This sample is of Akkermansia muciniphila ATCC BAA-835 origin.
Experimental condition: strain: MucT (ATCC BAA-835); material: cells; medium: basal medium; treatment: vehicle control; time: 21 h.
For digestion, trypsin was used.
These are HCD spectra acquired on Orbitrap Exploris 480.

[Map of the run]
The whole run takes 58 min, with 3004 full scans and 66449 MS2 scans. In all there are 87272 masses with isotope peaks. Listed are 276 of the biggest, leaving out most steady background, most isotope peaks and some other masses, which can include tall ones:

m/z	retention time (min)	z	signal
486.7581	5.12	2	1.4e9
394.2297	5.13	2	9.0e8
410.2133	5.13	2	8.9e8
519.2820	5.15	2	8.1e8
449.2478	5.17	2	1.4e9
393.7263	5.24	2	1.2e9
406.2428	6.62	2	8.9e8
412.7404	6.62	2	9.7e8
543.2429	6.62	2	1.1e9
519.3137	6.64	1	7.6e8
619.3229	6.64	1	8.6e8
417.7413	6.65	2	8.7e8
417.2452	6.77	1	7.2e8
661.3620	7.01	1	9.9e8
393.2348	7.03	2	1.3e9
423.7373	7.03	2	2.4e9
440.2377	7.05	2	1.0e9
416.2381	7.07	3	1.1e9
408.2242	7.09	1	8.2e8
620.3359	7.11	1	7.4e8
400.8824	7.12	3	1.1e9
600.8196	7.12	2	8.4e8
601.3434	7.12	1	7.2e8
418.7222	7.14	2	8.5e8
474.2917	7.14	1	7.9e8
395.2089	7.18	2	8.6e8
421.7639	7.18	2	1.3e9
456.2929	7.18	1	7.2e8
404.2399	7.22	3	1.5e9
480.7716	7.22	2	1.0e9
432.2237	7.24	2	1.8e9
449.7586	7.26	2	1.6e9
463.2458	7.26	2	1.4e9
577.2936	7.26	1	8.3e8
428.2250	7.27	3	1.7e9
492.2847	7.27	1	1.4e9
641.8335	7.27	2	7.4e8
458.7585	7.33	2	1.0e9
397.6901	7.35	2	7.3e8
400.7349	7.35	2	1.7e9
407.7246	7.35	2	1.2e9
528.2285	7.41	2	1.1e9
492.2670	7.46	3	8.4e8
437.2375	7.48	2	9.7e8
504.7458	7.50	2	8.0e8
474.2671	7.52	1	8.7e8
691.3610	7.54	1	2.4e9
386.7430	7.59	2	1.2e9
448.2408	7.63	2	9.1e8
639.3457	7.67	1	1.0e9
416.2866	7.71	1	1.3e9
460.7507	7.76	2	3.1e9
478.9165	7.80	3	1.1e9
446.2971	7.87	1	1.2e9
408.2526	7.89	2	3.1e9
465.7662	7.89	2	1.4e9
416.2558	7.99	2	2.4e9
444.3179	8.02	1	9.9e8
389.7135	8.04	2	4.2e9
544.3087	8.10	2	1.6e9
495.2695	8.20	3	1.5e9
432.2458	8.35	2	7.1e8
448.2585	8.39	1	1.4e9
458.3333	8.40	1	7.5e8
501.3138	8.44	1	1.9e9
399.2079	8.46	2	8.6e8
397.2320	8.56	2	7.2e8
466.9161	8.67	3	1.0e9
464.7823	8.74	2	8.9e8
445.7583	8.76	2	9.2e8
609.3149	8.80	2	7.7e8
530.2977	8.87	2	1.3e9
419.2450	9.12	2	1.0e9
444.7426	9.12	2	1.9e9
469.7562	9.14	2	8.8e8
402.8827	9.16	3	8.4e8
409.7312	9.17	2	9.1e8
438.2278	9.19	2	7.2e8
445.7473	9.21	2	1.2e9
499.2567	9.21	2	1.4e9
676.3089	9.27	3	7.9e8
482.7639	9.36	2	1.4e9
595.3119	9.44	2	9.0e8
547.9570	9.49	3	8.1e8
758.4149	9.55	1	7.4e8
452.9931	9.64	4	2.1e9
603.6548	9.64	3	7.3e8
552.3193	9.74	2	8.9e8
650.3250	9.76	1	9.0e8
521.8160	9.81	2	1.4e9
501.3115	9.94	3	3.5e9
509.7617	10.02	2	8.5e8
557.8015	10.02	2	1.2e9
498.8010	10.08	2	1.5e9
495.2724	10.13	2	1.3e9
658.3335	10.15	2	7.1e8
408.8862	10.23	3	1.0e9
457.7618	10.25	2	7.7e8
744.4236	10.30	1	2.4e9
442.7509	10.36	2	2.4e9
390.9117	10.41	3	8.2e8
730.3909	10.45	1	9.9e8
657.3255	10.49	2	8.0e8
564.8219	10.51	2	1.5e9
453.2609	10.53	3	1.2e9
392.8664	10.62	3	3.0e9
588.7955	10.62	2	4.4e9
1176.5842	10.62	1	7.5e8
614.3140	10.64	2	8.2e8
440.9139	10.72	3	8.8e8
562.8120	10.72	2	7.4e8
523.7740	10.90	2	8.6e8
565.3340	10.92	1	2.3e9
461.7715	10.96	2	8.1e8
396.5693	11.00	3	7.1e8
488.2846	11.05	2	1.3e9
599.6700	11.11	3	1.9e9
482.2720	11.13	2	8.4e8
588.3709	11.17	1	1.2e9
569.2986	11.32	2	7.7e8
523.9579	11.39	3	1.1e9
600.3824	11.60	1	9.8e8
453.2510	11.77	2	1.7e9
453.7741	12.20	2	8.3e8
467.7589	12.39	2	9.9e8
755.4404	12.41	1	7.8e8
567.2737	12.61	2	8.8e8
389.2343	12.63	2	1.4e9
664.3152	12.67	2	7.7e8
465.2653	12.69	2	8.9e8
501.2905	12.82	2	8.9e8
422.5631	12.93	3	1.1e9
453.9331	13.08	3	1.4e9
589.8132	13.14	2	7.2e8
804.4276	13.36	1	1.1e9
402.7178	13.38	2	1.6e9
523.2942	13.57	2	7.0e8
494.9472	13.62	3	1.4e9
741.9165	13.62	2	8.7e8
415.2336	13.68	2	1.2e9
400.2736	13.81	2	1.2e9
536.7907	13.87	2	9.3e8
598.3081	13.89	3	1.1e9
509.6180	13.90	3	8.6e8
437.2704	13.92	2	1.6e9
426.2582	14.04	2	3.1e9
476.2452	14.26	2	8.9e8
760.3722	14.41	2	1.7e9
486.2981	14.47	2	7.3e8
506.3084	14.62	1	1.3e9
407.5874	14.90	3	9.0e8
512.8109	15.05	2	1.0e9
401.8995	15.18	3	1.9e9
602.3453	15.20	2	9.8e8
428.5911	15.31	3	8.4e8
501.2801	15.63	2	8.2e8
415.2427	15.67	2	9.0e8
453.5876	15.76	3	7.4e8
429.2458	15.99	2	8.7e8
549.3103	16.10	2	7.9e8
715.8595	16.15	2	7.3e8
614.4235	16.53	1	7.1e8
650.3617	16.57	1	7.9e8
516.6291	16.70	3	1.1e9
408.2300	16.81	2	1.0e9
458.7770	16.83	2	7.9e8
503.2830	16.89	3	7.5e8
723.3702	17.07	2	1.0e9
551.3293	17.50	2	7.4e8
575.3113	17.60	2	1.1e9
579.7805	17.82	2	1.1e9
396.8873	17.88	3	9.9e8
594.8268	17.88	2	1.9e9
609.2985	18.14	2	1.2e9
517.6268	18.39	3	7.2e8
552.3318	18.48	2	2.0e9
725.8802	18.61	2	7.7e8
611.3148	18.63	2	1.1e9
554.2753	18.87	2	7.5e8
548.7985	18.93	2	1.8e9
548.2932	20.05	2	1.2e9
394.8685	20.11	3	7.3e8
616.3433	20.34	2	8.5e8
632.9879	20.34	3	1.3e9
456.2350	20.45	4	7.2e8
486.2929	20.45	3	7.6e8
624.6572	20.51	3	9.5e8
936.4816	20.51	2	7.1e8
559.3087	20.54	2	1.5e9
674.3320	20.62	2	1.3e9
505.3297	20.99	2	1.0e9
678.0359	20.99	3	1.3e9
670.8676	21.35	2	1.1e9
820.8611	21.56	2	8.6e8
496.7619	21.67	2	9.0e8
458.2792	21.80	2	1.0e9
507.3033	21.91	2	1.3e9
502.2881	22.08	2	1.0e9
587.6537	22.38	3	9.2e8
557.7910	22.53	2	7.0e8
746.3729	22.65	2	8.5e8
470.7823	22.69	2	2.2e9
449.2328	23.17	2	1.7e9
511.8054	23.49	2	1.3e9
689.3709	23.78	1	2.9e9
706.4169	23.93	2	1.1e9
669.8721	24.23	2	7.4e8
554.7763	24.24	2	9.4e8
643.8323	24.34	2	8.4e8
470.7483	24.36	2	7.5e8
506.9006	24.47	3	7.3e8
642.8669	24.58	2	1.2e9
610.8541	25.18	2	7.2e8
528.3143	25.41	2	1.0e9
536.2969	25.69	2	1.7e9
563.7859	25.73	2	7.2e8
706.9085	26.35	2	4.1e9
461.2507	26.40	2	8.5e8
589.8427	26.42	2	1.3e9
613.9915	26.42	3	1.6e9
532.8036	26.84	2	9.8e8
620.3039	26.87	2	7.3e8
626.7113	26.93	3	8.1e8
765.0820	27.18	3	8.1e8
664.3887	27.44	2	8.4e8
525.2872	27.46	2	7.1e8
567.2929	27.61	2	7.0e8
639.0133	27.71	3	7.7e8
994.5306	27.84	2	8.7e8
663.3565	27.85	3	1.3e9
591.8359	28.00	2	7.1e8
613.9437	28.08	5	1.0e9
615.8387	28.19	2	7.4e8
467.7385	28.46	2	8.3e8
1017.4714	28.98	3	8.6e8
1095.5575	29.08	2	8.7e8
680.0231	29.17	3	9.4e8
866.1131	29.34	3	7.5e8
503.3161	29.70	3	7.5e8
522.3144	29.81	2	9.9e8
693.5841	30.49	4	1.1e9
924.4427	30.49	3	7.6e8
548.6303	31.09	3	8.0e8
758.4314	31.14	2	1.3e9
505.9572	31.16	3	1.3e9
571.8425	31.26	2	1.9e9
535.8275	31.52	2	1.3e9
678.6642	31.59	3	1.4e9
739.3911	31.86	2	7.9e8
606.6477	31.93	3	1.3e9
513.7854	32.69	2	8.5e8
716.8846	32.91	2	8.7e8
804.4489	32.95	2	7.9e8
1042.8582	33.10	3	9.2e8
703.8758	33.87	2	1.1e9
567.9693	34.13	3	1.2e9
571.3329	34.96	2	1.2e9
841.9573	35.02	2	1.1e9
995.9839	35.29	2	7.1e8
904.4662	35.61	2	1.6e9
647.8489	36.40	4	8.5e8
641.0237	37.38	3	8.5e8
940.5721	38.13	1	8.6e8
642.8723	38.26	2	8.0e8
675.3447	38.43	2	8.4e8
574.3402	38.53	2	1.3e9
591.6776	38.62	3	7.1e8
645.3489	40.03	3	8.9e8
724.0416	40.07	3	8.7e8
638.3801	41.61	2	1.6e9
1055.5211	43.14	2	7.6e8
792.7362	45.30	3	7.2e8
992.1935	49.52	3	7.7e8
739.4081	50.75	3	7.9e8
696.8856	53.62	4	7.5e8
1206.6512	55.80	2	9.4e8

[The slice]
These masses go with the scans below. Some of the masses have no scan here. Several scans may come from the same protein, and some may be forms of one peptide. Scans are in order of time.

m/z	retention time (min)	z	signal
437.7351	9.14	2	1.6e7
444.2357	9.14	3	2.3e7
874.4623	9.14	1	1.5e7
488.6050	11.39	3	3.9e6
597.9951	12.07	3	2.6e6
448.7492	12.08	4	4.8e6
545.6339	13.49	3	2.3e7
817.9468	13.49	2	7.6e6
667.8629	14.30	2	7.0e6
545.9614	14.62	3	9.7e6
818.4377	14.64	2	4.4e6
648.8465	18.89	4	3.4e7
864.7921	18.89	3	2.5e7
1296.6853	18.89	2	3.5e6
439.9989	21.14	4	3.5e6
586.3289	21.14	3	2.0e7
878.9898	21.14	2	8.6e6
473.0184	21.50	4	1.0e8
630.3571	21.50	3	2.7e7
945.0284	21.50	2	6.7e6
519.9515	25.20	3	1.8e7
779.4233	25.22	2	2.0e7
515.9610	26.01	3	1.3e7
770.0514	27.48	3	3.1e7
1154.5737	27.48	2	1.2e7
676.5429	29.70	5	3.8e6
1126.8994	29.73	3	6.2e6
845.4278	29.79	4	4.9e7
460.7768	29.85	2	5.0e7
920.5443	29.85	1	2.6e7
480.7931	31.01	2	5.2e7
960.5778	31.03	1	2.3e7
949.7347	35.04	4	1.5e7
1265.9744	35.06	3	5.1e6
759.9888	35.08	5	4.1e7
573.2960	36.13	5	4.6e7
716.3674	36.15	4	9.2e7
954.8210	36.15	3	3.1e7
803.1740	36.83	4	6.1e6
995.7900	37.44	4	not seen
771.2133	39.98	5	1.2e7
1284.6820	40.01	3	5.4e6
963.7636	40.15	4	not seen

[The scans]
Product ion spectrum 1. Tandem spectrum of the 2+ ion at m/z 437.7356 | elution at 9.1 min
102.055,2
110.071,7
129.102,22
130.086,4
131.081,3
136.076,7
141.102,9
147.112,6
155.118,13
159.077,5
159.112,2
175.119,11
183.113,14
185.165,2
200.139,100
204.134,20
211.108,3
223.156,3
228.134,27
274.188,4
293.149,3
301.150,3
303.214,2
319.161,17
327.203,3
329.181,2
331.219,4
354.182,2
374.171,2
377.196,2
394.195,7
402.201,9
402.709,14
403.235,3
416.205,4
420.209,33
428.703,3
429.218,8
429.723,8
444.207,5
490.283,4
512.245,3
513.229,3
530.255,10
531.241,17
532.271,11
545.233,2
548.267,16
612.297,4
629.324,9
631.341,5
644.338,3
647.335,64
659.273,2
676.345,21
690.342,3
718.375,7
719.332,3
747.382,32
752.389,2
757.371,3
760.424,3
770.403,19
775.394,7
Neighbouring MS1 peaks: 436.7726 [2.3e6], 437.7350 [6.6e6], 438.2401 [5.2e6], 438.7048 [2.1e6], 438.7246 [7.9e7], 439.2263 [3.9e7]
Matched peaks:
147.112 → y1
204.134 → y2
319.161 → y3
420.209 → y4
548.267 → y5
647.335 → y6
760.424 → y7
228.134 → b2
327.203 → b3
129.102 → y1-H2O
130.086 → y1-NH3
301.150 → y3-H2O
402.201 → y4-H2O
530.255 → y5-H2O
531.241 → y5-NH3
629.324 → y6-H2O
211.108 → b2-NH3
200.139 → a2
429.218 → precursor-NH3++
329.181 → int(VQT)
444.207 → int(VQTN[Deamidated])
429.723 → precursor-NH3++ 13C
Sequence: NIVQTN[Deamidated]GK
P(correct): 0.99

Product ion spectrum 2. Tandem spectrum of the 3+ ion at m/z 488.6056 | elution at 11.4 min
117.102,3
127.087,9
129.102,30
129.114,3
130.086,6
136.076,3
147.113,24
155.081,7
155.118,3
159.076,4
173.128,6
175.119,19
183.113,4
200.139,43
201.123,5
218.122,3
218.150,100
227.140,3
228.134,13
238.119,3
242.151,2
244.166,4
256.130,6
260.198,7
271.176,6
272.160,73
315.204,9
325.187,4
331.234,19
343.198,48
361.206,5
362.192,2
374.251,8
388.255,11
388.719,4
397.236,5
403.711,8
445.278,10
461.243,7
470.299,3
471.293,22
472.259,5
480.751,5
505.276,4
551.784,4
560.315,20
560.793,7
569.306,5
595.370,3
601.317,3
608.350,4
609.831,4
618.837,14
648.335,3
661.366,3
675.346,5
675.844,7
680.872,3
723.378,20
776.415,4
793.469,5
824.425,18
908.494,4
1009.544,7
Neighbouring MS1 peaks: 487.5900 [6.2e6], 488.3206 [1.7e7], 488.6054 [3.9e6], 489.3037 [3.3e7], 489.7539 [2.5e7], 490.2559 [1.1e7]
Against scan 1, this peptide measures about 589.34 Da heavier. The peaks in common include scan 1's b2 and y1. Shifted by that mass: that scan's y2 to 793.469 (y7 here), y3 to 908.494 (y8 here), y4 to 1009.544 (y9 here).
Matched peaks:
147.113 → y1
608.350 → y5
793.469 → y7
397.236 → y7++
908.494 → y8
1009.544 → y9
505.276 → y9++
569.306 → y10++
618.837 → y11++
228.134 → b2
129.102 → y1-H2O
130.086 → y1-NH3
388.719 → y7-NH3++
560.793 → y10-NH3++
609.831 → y11-H2O++
200.139 → a2
129.114 → imm R
Sequence: NIVQTN[Deamidated]GKFGTRK
P(correct): 0.99

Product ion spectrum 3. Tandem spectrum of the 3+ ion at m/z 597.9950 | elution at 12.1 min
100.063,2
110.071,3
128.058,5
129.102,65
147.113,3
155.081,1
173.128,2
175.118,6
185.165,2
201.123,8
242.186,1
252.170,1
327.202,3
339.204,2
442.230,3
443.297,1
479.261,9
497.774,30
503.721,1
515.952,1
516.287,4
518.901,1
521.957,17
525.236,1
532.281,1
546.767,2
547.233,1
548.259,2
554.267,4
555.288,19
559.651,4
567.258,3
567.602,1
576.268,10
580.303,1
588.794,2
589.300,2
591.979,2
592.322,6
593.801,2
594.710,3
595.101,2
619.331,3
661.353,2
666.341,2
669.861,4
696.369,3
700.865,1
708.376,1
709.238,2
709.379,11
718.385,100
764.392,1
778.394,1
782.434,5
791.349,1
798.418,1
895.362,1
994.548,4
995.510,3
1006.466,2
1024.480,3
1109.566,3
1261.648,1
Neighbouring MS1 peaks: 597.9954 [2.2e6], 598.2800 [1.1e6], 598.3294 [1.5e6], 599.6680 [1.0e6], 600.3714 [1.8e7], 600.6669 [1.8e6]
Matched peaks:
175.118 → y1
994.548 → y8
497.774 → y8++
1109.566 → y9
555.288 → y9++
619.331 → y10++
669.861 → y11++
718.385 → y12++
479.261 → y12+++
782.434 → y13++
521.957 → y13+++
559.651 → y14+++
546.767 → y9-NH3++
661.353 → y11-NH3++
709.379 → y12-H2O++
339.204 → b3-H2O
201.123 → a2
592.322 → precursor-NH3+++
242.186 → int(LK)
327.202 → int(KPT)
442.230 → int(PTKN[Deamidated])
Sequence: DLKPTKN[Deamidated]GQTYTIRR
P(correct): 0.99

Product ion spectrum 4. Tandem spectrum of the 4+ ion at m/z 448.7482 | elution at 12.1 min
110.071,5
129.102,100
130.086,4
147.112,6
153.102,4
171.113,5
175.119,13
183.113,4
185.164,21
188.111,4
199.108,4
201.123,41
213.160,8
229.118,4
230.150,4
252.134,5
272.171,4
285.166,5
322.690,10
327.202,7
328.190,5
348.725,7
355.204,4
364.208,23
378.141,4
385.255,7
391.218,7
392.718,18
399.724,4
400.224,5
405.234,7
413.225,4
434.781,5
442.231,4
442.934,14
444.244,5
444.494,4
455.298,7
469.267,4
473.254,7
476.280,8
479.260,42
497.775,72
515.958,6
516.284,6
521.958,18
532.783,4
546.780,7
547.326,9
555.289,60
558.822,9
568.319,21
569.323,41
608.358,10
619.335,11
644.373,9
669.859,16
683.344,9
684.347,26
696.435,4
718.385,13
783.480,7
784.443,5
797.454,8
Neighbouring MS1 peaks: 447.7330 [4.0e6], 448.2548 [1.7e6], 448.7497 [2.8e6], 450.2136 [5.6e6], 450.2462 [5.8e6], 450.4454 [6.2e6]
Same neutral mass as scan 3, at another charge and at about the same time. The peaks in common include scan 3's y1, y8++, y9++, y10++, y11++, y12++, y12+++ and y13+++.
Matched peaks:
175.119 → y1
405.234 → y6++
469.267 → y7++
497.775 → y8++
555.289 → y9++
619.335 → y10++
413.225 → y10+++
669.859 → y11++
718.385 → y12++
479.260 → y12+++
521.958 → y13+++
229.118 → b2
399.724 → b7++
546.780 → y9-NH3++
201.123 → a2
444.244 → precursor-H2O++++
444.494 → precursor-NH3++++
327.202 → int(KPT)
442.231 → int(PTKN[Deamidated])
455.298 → int(KPTK)
Sequence: DLKPTKN[Deamidated]GQTYTIRR
P(correct): 0.99

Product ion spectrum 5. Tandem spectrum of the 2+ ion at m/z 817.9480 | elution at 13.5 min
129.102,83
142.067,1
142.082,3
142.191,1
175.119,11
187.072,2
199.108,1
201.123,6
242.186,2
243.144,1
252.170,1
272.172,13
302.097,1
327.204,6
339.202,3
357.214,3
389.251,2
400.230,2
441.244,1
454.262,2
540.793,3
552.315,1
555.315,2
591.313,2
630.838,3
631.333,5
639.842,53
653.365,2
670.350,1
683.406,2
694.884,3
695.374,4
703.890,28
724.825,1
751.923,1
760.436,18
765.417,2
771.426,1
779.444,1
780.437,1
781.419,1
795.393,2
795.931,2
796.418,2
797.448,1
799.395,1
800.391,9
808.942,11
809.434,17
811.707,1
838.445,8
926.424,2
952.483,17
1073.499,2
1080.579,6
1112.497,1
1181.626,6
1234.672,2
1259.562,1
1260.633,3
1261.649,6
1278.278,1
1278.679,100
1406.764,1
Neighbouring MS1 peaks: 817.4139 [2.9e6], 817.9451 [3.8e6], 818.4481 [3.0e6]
Relative to scan 3, the neutral mass is about 157.08 Da lighter. Shared peaks include that scan's y1. Moved by the same mass, divided by the ion's charge: scan 3's y9 to 952.483 (y8 here), y10++ to 540.793 (y9++ here), y11++ to 591.313 (y10++ here), y12++ to 639.842 (y11++ here), y13++ to 703.890 (y12++ here).
Matched peaks:
175.119 → y1
389.251 → y3
552.315 → y4
653.365 → y5
781.419 → y6
838.445 → y7
952.483 → y8
1080.579 → y9
540.793 → y9++
1181.626 → y10
591.313 → y10++
1278.679 → y11
639.842 → y11++
1406.764 → y12
703.890 → y12++
760.436 → y13++
357.214 → b3
454.262 → b4
555.315 → b5
683.406 → b6
797.448 → b7
1261.649 → y11-NH3
630.838 → y11-H2O++
631.333 → y11-NH3++
694.884 → y12-H2O++
695.374 → y12-NH3++
751.923 → y13-NH3++
339.202 → b3-H2O
779.444 → b7-H2O
780.437 → b7-NH3
201.123 → a2
808.942 → precursor-H2O++
809.434 → precursor-NH3++
199.108 → int(PT)
242.186 → int(LK)
243.144 → int(KN)
327.204 → int(KPT)
441.244 → int(PTKN)
Sequence: DLKPTKNGQTYTIR
P(correct): 0.99

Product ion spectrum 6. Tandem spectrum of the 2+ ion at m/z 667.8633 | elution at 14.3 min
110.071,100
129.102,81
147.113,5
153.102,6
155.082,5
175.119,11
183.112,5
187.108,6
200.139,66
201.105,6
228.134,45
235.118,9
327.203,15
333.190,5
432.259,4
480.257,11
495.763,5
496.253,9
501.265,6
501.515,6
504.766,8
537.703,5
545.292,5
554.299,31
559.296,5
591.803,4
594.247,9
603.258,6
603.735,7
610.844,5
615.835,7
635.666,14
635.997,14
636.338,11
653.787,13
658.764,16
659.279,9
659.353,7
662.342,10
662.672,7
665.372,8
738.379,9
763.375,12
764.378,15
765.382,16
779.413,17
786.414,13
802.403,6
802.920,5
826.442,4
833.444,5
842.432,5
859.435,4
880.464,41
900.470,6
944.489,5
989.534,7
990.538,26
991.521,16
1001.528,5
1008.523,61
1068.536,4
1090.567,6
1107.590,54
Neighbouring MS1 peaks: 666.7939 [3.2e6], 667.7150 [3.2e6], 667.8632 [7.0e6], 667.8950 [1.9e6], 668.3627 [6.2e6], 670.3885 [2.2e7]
Relative to scan 2, the neutral mass is about 129.08 Da lighter. Recurring here: scan 2's b2. Shifted by that mass, divided by the ion's charge: that scan's y8 to 779.413 (y7 here), y9 to 880.464 (y8 here), y10++ to 504.766 (y9++ here), y11++ to 554.299 (y10++ here).
Matched peaks:
175.119 → y1
333.190 → y3
480.257 → y4
665.372 → y6
779.413 → y7
880.464 → y8
1008.523 → y9
504.766 → y9++
1107.590 → y10
554.299 → y10++
610.844 → y11++
228.134 → b2
327.203 → b3
495.763 → y9-H2O++
496.253 → y9-NH3++
1090.567 → y10-NH3
545.292 → y10-H2O++
200.139 → a2
659.353 → precursor-NH3++
Sequence: NIVQTNGKFGTR
P(correct): 0.99

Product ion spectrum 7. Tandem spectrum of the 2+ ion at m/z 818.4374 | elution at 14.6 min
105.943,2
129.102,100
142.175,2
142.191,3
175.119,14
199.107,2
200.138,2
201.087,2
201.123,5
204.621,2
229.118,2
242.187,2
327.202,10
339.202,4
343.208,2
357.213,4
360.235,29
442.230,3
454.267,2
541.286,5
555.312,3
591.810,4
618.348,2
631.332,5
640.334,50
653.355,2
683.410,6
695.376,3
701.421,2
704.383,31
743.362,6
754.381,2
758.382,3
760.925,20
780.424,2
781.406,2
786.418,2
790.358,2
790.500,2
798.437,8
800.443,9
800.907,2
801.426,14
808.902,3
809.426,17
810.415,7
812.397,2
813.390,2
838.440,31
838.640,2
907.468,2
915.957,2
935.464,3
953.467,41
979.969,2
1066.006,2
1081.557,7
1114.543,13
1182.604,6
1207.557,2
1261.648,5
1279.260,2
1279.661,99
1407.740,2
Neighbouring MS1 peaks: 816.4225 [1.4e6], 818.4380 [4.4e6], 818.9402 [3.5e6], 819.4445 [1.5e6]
Compared with scan 5, this peptide measures about 0.98 Da heavier. Shared peaks include scan 5's b3, b4, b5, b6, y1, y5, y6 and y7. Moved by the same mass, divided by the ion's charge: scan 5's b7 to 798.437, y8 to 953.467, y9 to 1081.557, y9++ to 541.286, y10 to 1182.604.
Matched peaks:
175.119 → y1
653.355 → y5
781.406 → y6
838.440 → y7
953.467 → y8
1081.557 → y9
541.286 → y9++
1182.604 → y10
591.810 → y10++
1279.661 → y11
640.334 → y11++
1407.740 → y12
704.383 → y12++
760.925 → y13++
229.118 → b2
357.213 → b3
454.267 → b4
555.312 → b5
683.410 → b6
798.437 → b7
935.464 → y8-H2O
1261.648 → y11-H2O
631.332 → y11-H2O++
695.376 → y12-H2O++
339.202 → b3-H2O
780.424 → b7-H2O
201.123 → a2
809.426 → precursor-H2O++
199.107 → int(PT)
242.187 → int(LK)
327.202 → int(KPT)
442.230 → int(PTKN[Deamidated])
Sequence: DLKPTKN[Deamidated]GQTYTIR
P(correct): 0.99

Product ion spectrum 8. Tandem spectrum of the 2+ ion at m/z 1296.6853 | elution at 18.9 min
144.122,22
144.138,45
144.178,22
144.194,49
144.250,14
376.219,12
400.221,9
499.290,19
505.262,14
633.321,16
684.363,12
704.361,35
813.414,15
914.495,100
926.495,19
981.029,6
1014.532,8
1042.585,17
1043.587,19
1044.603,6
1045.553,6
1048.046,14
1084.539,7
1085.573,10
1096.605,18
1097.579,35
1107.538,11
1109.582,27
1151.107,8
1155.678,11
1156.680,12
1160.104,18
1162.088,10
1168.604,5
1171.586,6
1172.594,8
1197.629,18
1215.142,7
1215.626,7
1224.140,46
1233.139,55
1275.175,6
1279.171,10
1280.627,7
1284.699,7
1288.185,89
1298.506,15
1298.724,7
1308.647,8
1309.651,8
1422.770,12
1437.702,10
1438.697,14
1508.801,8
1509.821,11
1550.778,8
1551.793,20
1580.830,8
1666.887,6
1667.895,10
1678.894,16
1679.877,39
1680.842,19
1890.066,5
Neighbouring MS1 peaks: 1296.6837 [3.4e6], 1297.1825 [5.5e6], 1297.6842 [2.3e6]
Matched peaks:
376.219 → y3
505.262 → y4
633.321 → y5
704.361 → y6
914.495 → y8
1042.585 → y9
1155.678 → y10
1284.699 → y11
1508.801 → y13
1666.887 → y15
400.221 → b4
499.290 → b5
684.363 → b7
813.414 → b8
926.495 → b9
1171.586 → b12
1308.647 → b13
1437.702 → b14
1550.778 → b15
1678.894 → b16
1224.140 → y23-NH3++
1151.107 → b22-NH3++
1215.142 → b23-NH3++
1288.185 → precursor-NH3++
1043.587 → y9 13C
1156.680 → y10 13C
1172.594 → b12 13C
1309.651 → b13 13C
1438.697 → b14 13C
1667.895 → y15 13C
Sequence: KAAEVGQELSASHELKPIAQETQK
P(correct): 0.99

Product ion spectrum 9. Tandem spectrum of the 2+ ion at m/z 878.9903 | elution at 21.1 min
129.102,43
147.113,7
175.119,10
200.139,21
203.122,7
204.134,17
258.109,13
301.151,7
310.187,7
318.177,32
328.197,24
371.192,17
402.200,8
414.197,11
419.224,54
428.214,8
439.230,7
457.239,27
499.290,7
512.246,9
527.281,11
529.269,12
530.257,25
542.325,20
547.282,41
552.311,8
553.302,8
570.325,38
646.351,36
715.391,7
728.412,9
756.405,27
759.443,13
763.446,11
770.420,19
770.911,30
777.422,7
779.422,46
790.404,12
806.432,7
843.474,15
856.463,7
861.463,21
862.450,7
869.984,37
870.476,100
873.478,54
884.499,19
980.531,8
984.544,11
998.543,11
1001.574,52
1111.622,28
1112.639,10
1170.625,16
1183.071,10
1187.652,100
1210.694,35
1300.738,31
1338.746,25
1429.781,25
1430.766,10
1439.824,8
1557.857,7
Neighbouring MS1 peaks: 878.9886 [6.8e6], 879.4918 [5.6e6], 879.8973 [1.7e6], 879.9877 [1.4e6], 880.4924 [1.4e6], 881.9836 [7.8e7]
Matched peaks:
147.113 → y1
204.134 → y2
318.177 → y3
419.224 → y4
547.282 → y5
646.351 → y6
759.443 → y7
873.478 → y8
1001.574 → y9
1187.652 → y10
1300.738 → y11
1429.781 → y12
715.391 → y12++
779.422 → y13++
843.474 → y14++
200.139 → b2
328.197 → b3
457.239 → b4
570.325 → b5
756.405 → b6
884.499 → b7
998.543 → b8
1111.622 → b9
1210.694 → b10
1338.746 → b11
777.422 → b13++
129.102 → y1-H2O
301.151 → y3-NH3
402.200 → y4-NH3
529.269 → y5-H2O
530.257 → y5-NH3
984.544 → y9-NH3
1170.625 → y10-NH3
770.420 → y13-H2O++
770.911 → y13-NH3++
310.187 → b3-H2O
439.230 → b4-H2O
552.311 → b5-H2O
553.302 → b5-NH3
980.531 → b8-H2O
542.325 → a5
728.412 → a6
869.984 → precursor-H2O++
870.476 → precursor-NH3++
258.109 → int(QE)
371.192 → int(QEI)
499.290 → int(KQEI)
Sequence: AKQEIWKNIVQTNGK
P(correct): 0.99

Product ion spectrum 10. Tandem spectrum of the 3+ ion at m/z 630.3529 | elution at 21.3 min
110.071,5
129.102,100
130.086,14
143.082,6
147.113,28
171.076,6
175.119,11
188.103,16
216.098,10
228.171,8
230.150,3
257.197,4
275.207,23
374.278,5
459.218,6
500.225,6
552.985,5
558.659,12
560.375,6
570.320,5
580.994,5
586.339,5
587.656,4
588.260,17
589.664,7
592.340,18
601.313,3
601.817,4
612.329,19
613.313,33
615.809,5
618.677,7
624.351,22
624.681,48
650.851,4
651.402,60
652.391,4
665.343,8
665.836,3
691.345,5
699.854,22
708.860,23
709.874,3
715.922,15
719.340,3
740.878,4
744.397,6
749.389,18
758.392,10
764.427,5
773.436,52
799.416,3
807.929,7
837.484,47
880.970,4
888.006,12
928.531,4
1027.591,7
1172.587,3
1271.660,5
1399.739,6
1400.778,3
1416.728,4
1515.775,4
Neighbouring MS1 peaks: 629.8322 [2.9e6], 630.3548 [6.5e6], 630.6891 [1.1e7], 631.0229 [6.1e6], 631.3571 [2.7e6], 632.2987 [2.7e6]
Matched peaks:
147.113 → y1
275.207 → y2
374.278 → y3
560.375 → y5
651.402 → y11++
715.922 → y12++
773.436 → y13++
837.484 → y14++
558.659 → y14+++
888.006 → y15++
592.340 → y15+++
216.098 → b2
459.218 → b4
588.260 → b5
615.809 → b10++
665.343 → b11++
708.860 → b12++
1515.775 → b13
758.392 → b13++
807.929 → b14++
129.102 → y1-H2O
130.086 → y1-NH3
257.197 → y2-H2O
764.427 → y13-H2O++
699.854 → b12-H2O++
749.389 → b13-H2O++
799.416 → b14-NH3++
188.103 → a2
624.351 → precursor-H2O+++
624.681 → precursor-NH3+++
228.171 → int(VK)
230.150 → int(TK)
Sequence: NTKDEPRFELVSVVKK
P(correct): 0.99

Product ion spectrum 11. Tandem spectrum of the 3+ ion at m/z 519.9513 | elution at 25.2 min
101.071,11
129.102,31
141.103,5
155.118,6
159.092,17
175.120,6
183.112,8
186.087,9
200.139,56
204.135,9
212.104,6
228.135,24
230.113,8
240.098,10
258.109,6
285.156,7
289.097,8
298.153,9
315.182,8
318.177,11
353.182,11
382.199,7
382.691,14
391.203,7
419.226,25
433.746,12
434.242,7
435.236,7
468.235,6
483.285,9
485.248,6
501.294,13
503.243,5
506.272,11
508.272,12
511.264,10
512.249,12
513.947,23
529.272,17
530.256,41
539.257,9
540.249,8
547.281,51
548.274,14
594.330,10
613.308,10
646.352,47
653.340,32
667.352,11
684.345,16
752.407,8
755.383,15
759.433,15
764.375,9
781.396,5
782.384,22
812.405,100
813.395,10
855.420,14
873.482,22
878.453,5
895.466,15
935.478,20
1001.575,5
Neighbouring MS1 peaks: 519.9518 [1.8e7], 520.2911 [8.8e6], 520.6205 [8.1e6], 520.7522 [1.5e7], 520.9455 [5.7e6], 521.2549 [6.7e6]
Relative to scan 9, this peptide measures about 199.13 Da lighter. The peaks in common include that scan's y2, y3, y4, y5, y6, y7, y8 and y9. Moved by the same mass: scan 9's b4 to 258.109 (b2 here).
Matched peaks:
204.135 → y2
318.177 → y3
419.226 → y4
547.281 → y5
646.352 → y6
759.433 → y7
873.482 → y8
1001.575 → y9
501.294 → y9++
594.330 → y10++
258.109 → b2
129.102 → y1-H2O
529.272 → y5-H2O
530.256 → y5-NH3
240.098 → b2-H2O
353.182 → b3-H2O
539.257 → b4-H2O
540.249 → b4-NH3
667.352 → b5-H2O
781.396 → b6-H2O
782.384 → b6-NH3
391.203 → b6-H2O++
895.466 → b7-NH3
101.071 → a1
230.113 → a2
513.947 → precursor-H2O+++
200.139 → int(NI-CO)
228.135 → int(NI)
315.182 → int(WK)
159.092 → imm W
Sequence: QEIWKNIVQTNGK
P(correct): 0.99
Probable second peptide in the scan: ANCVFAPYR, charge 2, m/z 520.75; its peaks: y1 175.120, b2 186.087, b3 289.097, y3 435.236, y4 506.272, y5 653.340, y6 752.407, y7 855.420

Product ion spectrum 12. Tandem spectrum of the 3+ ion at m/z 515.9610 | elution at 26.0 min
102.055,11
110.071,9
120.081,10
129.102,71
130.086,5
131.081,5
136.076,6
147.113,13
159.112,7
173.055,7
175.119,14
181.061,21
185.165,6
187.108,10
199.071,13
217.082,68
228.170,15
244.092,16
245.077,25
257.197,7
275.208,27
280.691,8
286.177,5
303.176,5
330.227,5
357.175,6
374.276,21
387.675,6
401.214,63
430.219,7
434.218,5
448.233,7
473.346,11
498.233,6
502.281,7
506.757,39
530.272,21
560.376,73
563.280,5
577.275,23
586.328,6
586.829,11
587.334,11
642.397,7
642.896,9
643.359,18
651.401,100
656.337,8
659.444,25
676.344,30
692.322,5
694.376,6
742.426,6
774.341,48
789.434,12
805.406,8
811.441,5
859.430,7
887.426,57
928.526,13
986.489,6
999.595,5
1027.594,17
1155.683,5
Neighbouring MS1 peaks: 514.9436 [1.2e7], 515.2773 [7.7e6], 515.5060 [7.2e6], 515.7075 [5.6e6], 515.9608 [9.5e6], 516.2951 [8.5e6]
Compared with scan 10, this peptide measures about 343.18 Da lighter. Shared peaks include that scan's y1, y2, y3, y5 and y11++. Moved by the same mass: scan 10's b5 to 245.077 (b2 here).
Matched peaks:
147.113 → y1
275.208 → y2
374.276 → y3
473.346 → y4
560.376 → y5
280.691 → y5++
659.444 → y6
330.227 → y6++
651.401 → y11++
245.077 → b2
498.233 → b4
774.341 → b6
387.675 → b6++
887.426 → b7
986.489 → b8
129.102 → y1-H2O
130.086 → y1-NH3
257.197 → y2-H2O
642.397 → y11-H2O++
217.082 → a2
859.430 → a7
159.112 → int(VS-CO)
187.108 → int(VS)
228.170 → int(VK)
286.177 → int(VSV)
530.272 → int(EPRF)
643.359 → int(PRFEL)
742.426 → int(PRFELV)
102.055 → imm E
120.081 → imm F
642.896 → y11-H2O++ 13C
Sequence: DEPRFELVSVVKK
P(correct): 0.99

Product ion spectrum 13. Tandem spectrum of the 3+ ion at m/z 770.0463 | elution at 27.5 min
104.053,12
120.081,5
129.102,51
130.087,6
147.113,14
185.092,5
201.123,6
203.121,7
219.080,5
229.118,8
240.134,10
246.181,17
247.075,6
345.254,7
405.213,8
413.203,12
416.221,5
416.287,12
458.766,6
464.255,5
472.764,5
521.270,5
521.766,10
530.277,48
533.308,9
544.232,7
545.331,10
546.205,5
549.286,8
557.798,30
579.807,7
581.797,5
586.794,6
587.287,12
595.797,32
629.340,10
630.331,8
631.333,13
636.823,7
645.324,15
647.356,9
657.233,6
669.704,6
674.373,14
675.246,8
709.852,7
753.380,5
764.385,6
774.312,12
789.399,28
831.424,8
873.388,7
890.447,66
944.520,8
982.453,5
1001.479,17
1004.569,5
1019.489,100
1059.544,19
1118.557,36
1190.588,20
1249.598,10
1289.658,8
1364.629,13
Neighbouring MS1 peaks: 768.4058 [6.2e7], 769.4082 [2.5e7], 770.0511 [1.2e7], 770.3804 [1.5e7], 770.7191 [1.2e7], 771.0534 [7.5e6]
Matched peaks:
147.113 → y1
246.181 → y2
345.254 → y3
416.287 → y4
545.331 → y5
674.373 → y6
789.399 → y7
890.447 → y8
1019.489 → y9
1118.557 → y10
1249.598 → y11
1364.629 → y12
405.213 → b3
533.308 → b4
647.356 → b5
416.221 → b7++
944.520 → b8
472.764 → b8++
1059.544 → b9
530.277 → b9++
1190.588 → b10
595.797 → b10++
1289.658 → b11
709.852 → b12++
982.453 → b17++
129.102 → y1-H2O
130.087 → y1-NH3
1001.479 → y9-H2O
240.134 → b2-H2O
629.340 → b5-H2O
630.331 → b5-NH3
464.255 → b8-NH3++
521.270 → b9-H2O++
521.766 → b9-NH3++
586.794 → b10-H2O++
587.287 → b10-NH3++
636.823 → b11-NH3++
185.092 → int(PS)
201.123 → int(SL)
219.080 → int(DM-CO)
229.118 → int(LD)
247.075 → int(DM)
413.203 → int(PSLD)
104.053 → imm M
120.081 → imm F
Sequence: KEFKNPSLDMVETDEEAVVK
P(correct): 0.90

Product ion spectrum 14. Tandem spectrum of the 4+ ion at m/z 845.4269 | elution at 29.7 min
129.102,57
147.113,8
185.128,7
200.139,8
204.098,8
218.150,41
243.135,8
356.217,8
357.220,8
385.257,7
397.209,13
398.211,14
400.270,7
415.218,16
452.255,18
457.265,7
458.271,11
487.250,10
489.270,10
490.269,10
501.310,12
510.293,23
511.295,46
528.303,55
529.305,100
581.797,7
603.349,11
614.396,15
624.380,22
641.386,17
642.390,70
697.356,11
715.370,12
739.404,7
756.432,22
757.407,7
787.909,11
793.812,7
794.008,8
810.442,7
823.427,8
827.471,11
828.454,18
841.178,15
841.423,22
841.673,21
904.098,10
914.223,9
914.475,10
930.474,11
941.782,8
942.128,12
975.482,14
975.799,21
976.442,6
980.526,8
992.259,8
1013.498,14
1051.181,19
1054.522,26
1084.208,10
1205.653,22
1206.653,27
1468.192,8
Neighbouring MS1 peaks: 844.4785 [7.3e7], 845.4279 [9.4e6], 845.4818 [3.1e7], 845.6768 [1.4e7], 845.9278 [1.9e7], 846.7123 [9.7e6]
Matched peaks:
147.113 → y1
218.150 → y2
487.250 → y5
756.432 → y7
452.255 → y8++
581.797 → y11++
904.098 → y25+++
941.782 → y26+++
975.482 → y27+++
1051.181 → y29+++
1084.208 → y30+++
930.474 → b17++
1054.522 → b29+++
129.102 → y1-H2O
200.139 → y2-H2O
739.404 → y7-NH3
841.178 → precursor-NH3++++
841.423 → precursor-NH3++++ 13C
841.673 → precursor-NH3++++ 13C2
Sequence: KVNLTITAGPERDTSFEVEEGSDFRIPGDAK
P(correct): 0.90

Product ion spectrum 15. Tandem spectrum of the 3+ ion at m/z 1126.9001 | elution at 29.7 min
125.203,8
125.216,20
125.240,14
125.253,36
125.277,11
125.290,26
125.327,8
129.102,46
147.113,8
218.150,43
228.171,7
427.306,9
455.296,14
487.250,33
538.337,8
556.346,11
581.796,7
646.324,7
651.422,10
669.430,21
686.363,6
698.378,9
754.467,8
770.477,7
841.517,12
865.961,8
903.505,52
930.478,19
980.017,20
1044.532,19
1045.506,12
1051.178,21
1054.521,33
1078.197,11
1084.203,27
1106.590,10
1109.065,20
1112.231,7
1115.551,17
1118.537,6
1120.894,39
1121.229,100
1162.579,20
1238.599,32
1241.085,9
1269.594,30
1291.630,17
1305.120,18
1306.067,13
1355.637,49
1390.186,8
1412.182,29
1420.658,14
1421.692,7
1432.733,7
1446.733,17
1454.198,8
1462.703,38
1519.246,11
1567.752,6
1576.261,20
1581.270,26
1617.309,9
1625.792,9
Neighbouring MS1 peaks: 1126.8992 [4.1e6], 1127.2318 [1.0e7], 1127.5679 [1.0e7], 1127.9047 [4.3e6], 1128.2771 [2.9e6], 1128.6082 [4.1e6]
The same neutral mass as scan 14, at another charge and at about the same time. Recurring here: that scan's b17++, y1, y2, y5, y11++, y29+++ and y30+++.
Matched peaks:
147.113 → y1
218.150 → y2
487.250 → y5
903.505 → y8
1162.579 → y11
581.796 → y11++
1291.630 → y12
646.324 → y12++
1420.658 → y13
1241.085 → y22++
1269.594 → y23++
1305.120 → y24++
1355.637 → y25++
1412.182 → y26++
1462.703 → y27++
1519.246 → y28++
1576.261 → y29++
1051.178 → y29+++
1625.792 → y30++
1084.203 → y30+++
228.171 → b2
455.296 → b4
556.346 → b5
669.430 → b6
770.477 → b7
841.517 → b8
698.378 → b13++
865.961 → b16++
930.478 → b17++
980.017 → b18++
1044.532 → b19++
1109.065 → b20++
1238.599 → b23++
1390.186 → b25++
1446.733 → b26++
1581.270 → b29++
129.102 → y1-H2O
1454.198 → y27-NH3++
1567.752 → y29-NH3++
1617.309 → y30-NH3++
538.337 → b5-H2O
651.422 → b6-H2O
427.306 → a4
1120.894 → precursor-H2O+++
1121.229 → precursor-NH3+++
Sequence: KVNLTITAGPERDTSFEVEEGSDFRIPGDAK
P(correct): 0.99

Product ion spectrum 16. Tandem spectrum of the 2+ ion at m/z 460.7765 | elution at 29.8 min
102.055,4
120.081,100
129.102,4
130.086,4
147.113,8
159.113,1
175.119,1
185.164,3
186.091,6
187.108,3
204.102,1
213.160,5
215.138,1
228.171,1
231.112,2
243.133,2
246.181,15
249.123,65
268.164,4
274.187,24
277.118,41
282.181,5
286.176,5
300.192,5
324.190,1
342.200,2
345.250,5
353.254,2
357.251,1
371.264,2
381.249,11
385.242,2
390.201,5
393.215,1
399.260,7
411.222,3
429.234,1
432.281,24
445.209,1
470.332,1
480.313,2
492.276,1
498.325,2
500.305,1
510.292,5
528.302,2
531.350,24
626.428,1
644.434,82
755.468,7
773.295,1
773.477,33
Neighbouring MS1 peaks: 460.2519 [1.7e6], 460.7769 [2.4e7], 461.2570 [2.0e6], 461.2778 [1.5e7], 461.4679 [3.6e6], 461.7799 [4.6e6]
Matched peaks:
147.113 → y1
246.181 → y2
345.250 → y3
432.281 → y4
531.350 → y5
644.434 → y6
773.477 → y7
277.118 → b2
390.201 → b3
129.102 → y1-H2O
130.086 → y1-NH3
228.171 → y2-H2O
626.428 → y6-H2O
755.468 → y7-H2O
249.123 → a2
159.113 → int(VS-CO)
185.164 → int(LV-CO)
187.108 → int(VS)
213.160 → int(LV)
215.138 → int(EL-CO)
243.133 → int(EL)
268.164 → int(VSV-H2O)
282.181 → int(LVS-H2O)
286.176 → int(VSV)
300.192 → int(LVS)
324.190 → int(ELV-H2O)
342.200 → int(ELV)
385.242 → int(VSVV)
399.260 → int(LVSV)
429.234 → int(ELVS)
102.055 → imm E
120.081 → imm F
Sequence: FELVSVVK
P(correct): 0.99

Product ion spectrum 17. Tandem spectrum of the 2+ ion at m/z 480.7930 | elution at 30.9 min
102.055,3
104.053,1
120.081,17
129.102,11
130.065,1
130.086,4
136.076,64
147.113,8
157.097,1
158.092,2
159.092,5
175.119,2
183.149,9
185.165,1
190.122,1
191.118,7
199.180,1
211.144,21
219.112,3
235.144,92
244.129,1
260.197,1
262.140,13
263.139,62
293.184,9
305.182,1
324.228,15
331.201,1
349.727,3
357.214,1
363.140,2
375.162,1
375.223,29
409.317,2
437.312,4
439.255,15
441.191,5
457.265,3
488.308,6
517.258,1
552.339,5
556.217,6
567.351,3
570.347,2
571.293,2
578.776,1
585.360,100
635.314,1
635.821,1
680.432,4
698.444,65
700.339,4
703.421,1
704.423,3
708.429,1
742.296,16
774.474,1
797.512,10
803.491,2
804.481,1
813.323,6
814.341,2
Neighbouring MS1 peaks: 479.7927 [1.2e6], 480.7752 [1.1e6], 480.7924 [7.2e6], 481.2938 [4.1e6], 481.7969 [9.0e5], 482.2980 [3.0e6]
Matched peaks:
147.113 → y1
262.140 → y2
375.223 → y3
488.308 → y4
585.360 → y5
293.184 → y5++
698.444 → y6
349.727 → y6++
797.512 → y7
263.139 → b2
129.102 → y1-H2O
130.086 → y1-NH3
244.129 → y2-H2O
357.214 → y3-H2O
567.351 → y5-H2O
680.432 → y6-H2O
235.144 → a2
183.149 → int(IP-CO)
211.144 → int(IP)
324.228 → int(IPI)
437.312 → int(IPII)
439.255 → int(PIID)
136.076 → imm Y
Sequence: YVIPIIDK
P(correct): 0.99

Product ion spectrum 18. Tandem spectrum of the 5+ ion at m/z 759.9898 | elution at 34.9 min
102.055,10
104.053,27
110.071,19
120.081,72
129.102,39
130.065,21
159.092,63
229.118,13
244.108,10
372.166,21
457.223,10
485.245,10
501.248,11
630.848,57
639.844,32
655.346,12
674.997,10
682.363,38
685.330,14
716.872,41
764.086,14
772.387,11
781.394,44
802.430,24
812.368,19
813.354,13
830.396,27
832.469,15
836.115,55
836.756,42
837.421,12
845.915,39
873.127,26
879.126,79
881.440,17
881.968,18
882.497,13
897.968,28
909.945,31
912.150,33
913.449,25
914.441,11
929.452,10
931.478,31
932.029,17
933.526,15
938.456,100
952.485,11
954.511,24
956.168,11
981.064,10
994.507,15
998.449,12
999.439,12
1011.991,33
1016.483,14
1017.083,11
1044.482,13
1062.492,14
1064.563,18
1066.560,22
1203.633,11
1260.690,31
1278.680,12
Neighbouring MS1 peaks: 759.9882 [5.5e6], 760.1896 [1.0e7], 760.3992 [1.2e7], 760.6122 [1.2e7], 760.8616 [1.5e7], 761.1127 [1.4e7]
Relative to scan 5, the neutral mass is about 2161.03 Da heavier. Shared peaks include that scan's y8, y11 and y11++.
Matched peaks:
952.485 → y8
1278.680 → y11
639.844 → y11++
981.064 → y17++
764.086 → y20+++
802.430 → y21+++
836.115 → y22+++
879.126 → y23+++
912.150 → y24+++
1062.492 → b9
501.248 → b4-H2O
685.330 → b6-H2O
913.449 → b8-H2O
457.223 → b8-H2O++
1044.482 → b9-H2O
102.055 → a1
104.053 → imm M
120.081 → imm F
Sequence: EFKNPSLDMVETDEEAVVKDLKPTKNGQTYTIR
P(correct): 0.90

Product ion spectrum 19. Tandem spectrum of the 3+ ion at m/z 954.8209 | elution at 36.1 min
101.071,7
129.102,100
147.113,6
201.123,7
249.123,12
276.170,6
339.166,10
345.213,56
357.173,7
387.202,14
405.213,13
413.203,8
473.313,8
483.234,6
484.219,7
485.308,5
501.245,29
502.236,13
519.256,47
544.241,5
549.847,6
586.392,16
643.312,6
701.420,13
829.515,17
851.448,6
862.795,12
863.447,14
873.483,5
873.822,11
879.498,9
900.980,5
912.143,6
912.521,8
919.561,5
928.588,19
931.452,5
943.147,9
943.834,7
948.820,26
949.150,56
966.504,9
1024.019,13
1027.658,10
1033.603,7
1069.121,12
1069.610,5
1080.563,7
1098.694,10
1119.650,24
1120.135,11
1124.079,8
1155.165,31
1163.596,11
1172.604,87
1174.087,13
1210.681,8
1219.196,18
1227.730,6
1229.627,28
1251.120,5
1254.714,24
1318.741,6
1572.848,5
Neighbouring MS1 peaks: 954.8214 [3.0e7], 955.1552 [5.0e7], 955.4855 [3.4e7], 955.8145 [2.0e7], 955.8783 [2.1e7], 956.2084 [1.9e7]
Matched peaks:
147.113 → y1
345.213 → y3
473.313 → y4
586.392 → y5
701.420 → y6
829.515 → y7
928.588 → y8
1027.658 → y9
1098.694 → y10
549.847 → y10++
1227.730 → y11
1572.848 → y14
851.448 → y15++
900.980 → y16++
966.504 → y17++
1024.019 → y18++
1080.563 → y19++
1124.079 → y20++
1172.604 → y21++
1229.627 → y22++
405.213 → b3
519.256 → b4
931.452 → b8
129.102 → y1-H2O
1163.596 → y21-H2O++
387.202 → b3-H2O
501.245 → b4-H2O
502.236 → b4-NH3
1251.120 → b22-NH3++
249.123 → a2
948.820 → precursor-H2O+++
949.150 → precursor-NH3+++
201.123 → int(SL)
276.170 → int(FK)
413.203 → int(PSLD)
485.308 → int(KDLK)
544.241 → int(PSLDM)
643.312 → int(PSLDMV)
Sequence: EFKNPSLDMVETDEEAVVKDLKPTK
P(correct): 0.99

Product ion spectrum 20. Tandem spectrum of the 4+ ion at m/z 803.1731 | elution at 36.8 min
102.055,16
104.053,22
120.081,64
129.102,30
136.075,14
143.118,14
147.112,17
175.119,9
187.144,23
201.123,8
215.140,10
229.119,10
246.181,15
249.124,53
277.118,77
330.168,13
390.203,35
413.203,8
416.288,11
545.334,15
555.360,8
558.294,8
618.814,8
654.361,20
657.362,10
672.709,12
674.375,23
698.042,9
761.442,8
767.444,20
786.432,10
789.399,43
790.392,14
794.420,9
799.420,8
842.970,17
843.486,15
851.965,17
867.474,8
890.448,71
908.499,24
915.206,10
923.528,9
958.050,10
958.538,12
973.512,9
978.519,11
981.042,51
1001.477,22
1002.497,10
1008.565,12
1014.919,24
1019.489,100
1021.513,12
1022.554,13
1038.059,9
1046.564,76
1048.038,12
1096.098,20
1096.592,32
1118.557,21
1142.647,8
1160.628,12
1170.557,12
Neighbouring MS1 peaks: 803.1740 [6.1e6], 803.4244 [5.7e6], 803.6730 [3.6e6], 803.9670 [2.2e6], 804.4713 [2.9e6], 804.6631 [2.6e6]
Against scan 13, the neutral mass is about 901.55 Da heavier. Shared peaks include that scan's y2, y4, y5, y6, y7, y8, y9 and y10. Moved by the same mass, divided by the ion's charge: scan 13's b8++ to 923.528 (b16++ here), b9++ to 981.042 (b17++ here), b10++ to 1046.564 (b18++ here), b12++ to 1160.628 (b20++ here).
Matched peaks:
147.112 → y1
246.181 → y2
416.288 → y4
545.334 → y5
674.375 → y6
789.399 → y7
890.448 → y8
1019.489 → y9
1118.557 → y10
978.519 → y26+++
277.118 → b2
390.203 → b3
923.528 → b16++
981.042 → b17++
654.361 → b17+++
1046.564 → b18++
698.042 → b18+++
1096.098 → b19++
1160.628 → b20++
129.102 → y1-H2O
1001.477 → y9-H2O
558.294 → b5-H2O
657.362 → b6-H2O
1142.647 → b10-NH3
1038.059 → b18-NH3++
249.124 → a2
201.123 → int(SL)
229.119 → int(LD)
330.168 → int(VET)
413.203 → int(PSLD)
102.055 → imm E
104.053 → imm M
120.081 → imm F
1096.592 → b19++ 13C
Sequence: FELVSVVKKEFKNPSLDMVETDEEAVVK
P(correct): 0.90

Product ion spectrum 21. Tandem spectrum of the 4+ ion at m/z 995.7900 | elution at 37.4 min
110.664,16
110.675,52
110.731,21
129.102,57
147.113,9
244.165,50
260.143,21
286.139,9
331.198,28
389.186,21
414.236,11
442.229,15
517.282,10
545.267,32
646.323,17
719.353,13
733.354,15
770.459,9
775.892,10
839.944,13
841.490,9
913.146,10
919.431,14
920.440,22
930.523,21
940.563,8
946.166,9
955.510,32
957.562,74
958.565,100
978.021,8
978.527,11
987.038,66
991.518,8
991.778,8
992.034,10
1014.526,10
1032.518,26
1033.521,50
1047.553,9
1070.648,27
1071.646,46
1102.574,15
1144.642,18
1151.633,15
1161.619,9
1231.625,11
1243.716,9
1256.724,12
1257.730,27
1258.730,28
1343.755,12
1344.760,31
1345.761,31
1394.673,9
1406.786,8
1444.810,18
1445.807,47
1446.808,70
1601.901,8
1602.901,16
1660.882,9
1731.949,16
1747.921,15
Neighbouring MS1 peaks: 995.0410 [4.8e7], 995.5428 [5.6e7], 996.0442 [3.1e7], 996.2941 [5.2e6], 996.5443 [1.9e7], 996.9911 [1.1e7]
Matched peaks:
147.113 → y1
770.459 → y6
841.490 → y7
940.563 → y8
1144.642 → y10
1243.716 → y11
1406.786 → y12
1151.633 → y20++
719.353 → b14++
775.892 → b15++
839.944 → b16++
913.146 → b25+++
946.166 → b26+++
129.102 → y1-H2O
646.323 → b13-NH3++
1660.882 → b16-H2O
991.518 → precursor-NH3++++
Sequence: KAAEVGQELSASHELKPIAQETQKYVGFVAPNLWIK
P(correct): 0.90
Probable second peptide in the scan: MKEGVTSWLPTTLTLSPK, charge 2, m/z 995.04; its peaks: y2 244.165, b2 260.143, y3 331.198, b3 389.186, b7 733.354, b8 919.431, y9 957.562, b9 1032.518, y10 1070.648, y11 1256.724, y12 1343.755, y13 1444.810

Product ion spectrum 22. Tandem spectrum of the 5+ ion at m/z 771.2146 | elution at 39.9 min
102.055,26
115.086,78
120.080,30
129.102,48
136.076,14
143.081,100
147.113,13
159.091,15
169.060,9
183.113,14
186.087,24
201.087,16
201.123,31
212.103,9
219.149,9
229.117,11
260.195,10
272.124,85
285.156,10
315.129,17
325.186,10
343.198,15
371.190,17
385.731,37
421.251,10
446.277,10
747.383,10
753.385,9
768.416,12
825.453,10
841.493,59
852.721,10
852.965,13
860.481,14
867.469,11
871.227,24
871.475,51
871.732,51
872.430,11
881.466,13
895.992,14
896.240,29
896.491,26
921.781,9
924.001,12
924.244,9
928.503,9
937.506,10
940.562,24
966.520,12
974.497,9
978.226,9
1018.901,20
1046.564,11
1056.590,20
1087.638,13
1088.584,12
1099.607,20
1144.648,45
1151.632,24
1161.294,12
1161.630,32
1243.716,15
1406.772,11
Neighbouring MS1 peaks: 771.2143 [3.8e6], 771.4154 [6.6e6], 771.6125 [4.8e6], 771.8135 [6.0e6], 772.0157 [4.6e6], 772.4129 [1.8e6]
Against scan 21, the neutral mass is about 128.09 Da lighter. The peaks in common include that scan's y1, y7, y8, y10, y11, y12 and y20++.
Matched peaks:
147.113 → y1
260.195 → y2
446.277 → y3
385.731 → y6++
841.493 → y7
421.251 → y7++
940.562 → y8
1087.638 → y9
1144.648 → y10
1243.716 → y11
1406.772 → y12
1046.564 → y18++
1151.632 → y20++
1056.590 → y28+++
1099.607 → y29+++
1161.294 → y31+++
143.081 → b2
272.124 → b3
371.190 → b4
129.102 → y1-H2O
115.086 → a2
343.198 → a4
183.113 → int(LS-H2O)
186.087 → int(GQ)
201.087 → int(AE)
201.123 → int(LS)
212.103 → int(PN)
229.117 → int(EV)
285.156 → int(VGQ)
315.129 → int(GQE)
325.186 → int(PNL)
102.055 → imm E
120.080 → imm F
136.076 → imm Y
159.091 → imm W
1161.630 → y31+++ 13C
Sequence: AAEVGQELSASHELKPIAQETQKYVGFVAPNLWIK
P(correct): 0.99

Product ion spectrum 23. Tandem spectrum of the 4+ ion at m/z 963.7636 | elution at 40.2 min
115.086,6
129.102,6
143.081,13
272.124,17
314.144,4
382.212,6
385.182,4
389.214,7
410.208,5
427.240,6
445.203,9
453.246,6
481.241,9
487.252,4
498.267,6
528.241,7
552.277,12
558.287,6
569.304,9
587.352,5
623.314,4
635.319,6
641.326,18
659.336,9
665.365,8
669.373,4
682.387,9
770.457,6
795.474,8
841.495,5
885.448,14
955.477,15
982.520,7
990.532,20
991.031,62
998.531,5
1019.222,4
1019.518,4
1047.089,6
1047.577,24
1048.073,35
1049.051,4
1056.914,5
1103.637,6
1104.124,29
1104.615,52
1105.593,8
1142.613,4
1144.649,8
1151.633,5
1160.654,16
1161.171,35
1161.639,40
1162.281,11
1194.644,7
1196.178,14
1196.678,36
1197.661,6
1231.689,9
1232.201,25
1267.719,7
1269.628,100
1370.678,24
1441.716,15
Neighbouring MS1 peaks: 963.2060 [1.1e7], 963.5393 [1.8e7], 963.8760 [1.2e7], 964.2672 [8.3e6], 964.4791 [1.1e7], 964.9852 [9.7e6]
The same neutral mass as scan 22, in a different charge state and at about the same time. Recurring here: scan 22's b2, b3, y7, y10 and y20++.
Matched peaks:
770.457 → y6
841.495 → y7
1144.649 → y10
1151.633 → y20++
143.081 → b2
272.124 → b3
129.102 → y1-H2O
410.208 → b5-H2O
115.086 → a2
Sequence: AAEVGQELSASHELKPIAQETQKYVGFVAPNLWIK
P(correct): 0.60
Other candidates: other, probability 0.40
Probable second peptide in the scan: LGANAAAILIPIGAEDQLRGQIDVVNQK, charge 3, m/z 963.21; its peaks: y3 389.214, b6 498.267, b7 569.304, y5 587.352, b8 682.387, b9 795.474

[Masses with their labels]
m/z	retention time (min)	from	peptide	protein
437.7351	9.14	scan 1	NIVQTN[Deamidated]GK	Uncharacterized protein (B2UR40)
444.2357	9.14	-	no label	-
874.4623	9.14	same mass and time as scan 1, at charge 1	NIVQTN[Deamidated]GK	Uncharacterized protein (B2UR40)
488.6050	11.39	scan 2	NIVQTN[Deamidated]GKFGTRK	Uncharacterized protein (B2UR40)
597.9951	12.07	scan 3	DLKPTKN[Deamidated]GQTYTIRR	Uncharacterized protein (B2UR40)
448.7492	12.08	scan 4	DLKPTKN[Deamidated]GQTYTIRR	Uncharacterized protein (B2UR40)
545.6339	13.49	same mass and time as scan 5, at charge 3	DLKPTKNGQTYTIR	Uncharacterized protein (B2UR40)
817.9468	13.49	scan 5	DLKPTKNGQTYTIR	Uncharacterized protein (B2UR40)
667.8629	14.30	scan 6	NIVQTNGKFGTR	Uncharacterized protein (B2UR40)
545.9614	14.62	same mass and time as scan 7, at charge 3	DLKPTKN[Deamidated]GQTYTIR	Uncharacterized protein (B2UR40)
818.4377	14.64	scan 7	DLKPTKN[Deamidated]GQTYTIR	Uncharacterized protein (B2UR40)
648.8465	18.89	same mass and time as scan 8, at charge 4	KAAEVGQELSASHELKPIAQETQK	Uncharacterized protein (B2UR40)
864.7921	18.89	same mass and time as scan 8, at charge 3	KAAEVGQELSASHELKPIAQETQK	Uncharacterized protein (B2UR40)
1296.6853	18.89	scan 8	KAAEVGQELSASHELKPIAQETQK	Uncharacterized protein (B2UR40)
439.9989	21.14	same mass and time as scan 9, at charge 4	AKQEIWKNIVQTNGK	Uncharacterized protein (B2UR40)
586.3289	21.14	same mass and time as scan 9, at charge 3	AKQEIWKNIVQTNGK	Uncharacterized protein (B2UR40)
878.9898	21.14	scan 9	AKQEIWKNIVQTNGK	Uncharacterized protein (B2UR40)
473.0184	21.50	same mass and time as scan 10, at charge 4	NTKDEPRFELVSVVKK	Uncharacterized protein (B2UR40)
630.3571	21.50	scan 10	NTKDEPRFELVSVVKK	Uncharacterized protein (B2UR40)
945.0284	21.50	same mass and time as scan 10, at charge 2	NTKDEPRFELVSVVKK	Uncharacterized protein (B2UR40)
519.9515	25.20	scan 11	QEIWKNIVQTNGK	Uncharacterized protein (B2UR40)
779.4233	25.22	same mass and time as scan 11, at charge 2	QEIWKNIVQTNGK	Uncharacterized protein (B2UR40)
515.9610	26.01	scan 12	DEPRFELVSVVKK	Uncharacterized protein (B2UR40)
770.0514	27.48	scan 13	KEFKNPSLDMVETDEEAVVK	Uncharacterized protein (B2UR40)
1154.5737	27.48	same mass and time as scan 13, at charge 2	KEFKNPSLDMVETDEEAVVK	Uncharacterized protein (B2UR40)
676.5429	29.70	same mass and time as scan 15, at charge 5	KVNLTITAGPERDTSFEVEEGSDFRIPGDAK	Uncharacterized protein (B2UR40)
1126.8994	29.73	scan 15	KVNLTITAGPERDTSFEVEEGSDFRIPGDAK	Uncharacterized protein (B2UR40)
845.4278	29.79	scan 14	KVNLTITAGPERDTSFEVEEGSDFRIPGDAK	Uncharacterized protein (B2UR40)
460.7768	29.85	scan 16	FELVSVVK	Uncharacterized protein (B2UR40)
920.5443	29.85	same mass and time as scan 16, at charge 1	FELVSVVK	Uncharacterized protein (B2UR40)
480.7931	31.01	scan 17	YVIPIIDK	Uncharacterized protein (B2UR40)
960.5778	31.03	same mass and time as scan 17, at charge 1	YVIPIIDK	Uncharacterized protein (B2UR40)
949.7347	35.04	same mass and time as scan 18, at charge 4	EFKNPSLDMVETDEEAVVKDLKPTKNGQTYTIR	Uncharacterized protein (B2UR40)
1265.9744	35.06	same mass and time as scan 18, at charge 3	EFKNPSLDMVETDEEAVVKDLKPTKNGQTYTIR	Uncharacterized protein (B2UR40)
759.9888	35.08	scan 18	EFKNPSLDMVETDEEAVVKDLKPTKNGQTYTIR	Uncharacterized protein (B2UR40)
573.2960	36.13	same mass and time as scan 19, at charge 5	EFKNPSLDMVETDEEAVVKDLKPTK	Uncharacterized protein (B2UR40)
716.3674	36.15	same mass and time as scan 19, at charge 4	EFKNPSLDMVETDEEAVVKDLKPTK	Uncharacterized protein (B2UR40)
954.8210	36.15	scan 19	EFKNPSLDMVETDEEAVVKDLKPTK	Uncharacterized protein (B2UR40)
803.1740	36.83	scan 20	FELVSVVKKEFKNPSLDMVETDEEAVVK	Uncharacterized protein (B2UR40)
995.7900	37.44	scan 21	KAAEVGQELSASHELKPIAQETQKYVGFVAPNLWIK	Uncharacterized protein (B2UR40)
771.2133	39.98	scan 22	AAEVGQELSASHELKPIAQETQKYVGFVAPNLWIK	Uncharacterized protein (B2UR40)
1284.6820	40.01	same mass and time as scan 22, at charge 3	AAEVGQELSASHELKPIAQETQKYVGFVAPNLWIK	Uncharacterized protein (B2UR40)
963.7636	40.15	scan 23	AAEVGQELSASHELKPIAQETQKYVGFVAPNLWIK (uncertain)	Uncharacterized protein (B2UR40), if the peptide is right

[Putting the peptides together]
- Scans 1, 2, 3, 4, 5, 6, 7, 8, 9, 10, 11, 12, 13, 14, 15, 16, 17, 18, 19, 20, 21 and 22: 19 peptides of Uncharacterized protein (Amuc_1099, B2UR40). These scans cover residues 56-91, 194-263 and 267-305 of its 337 residues. Scan 23 may belong here too.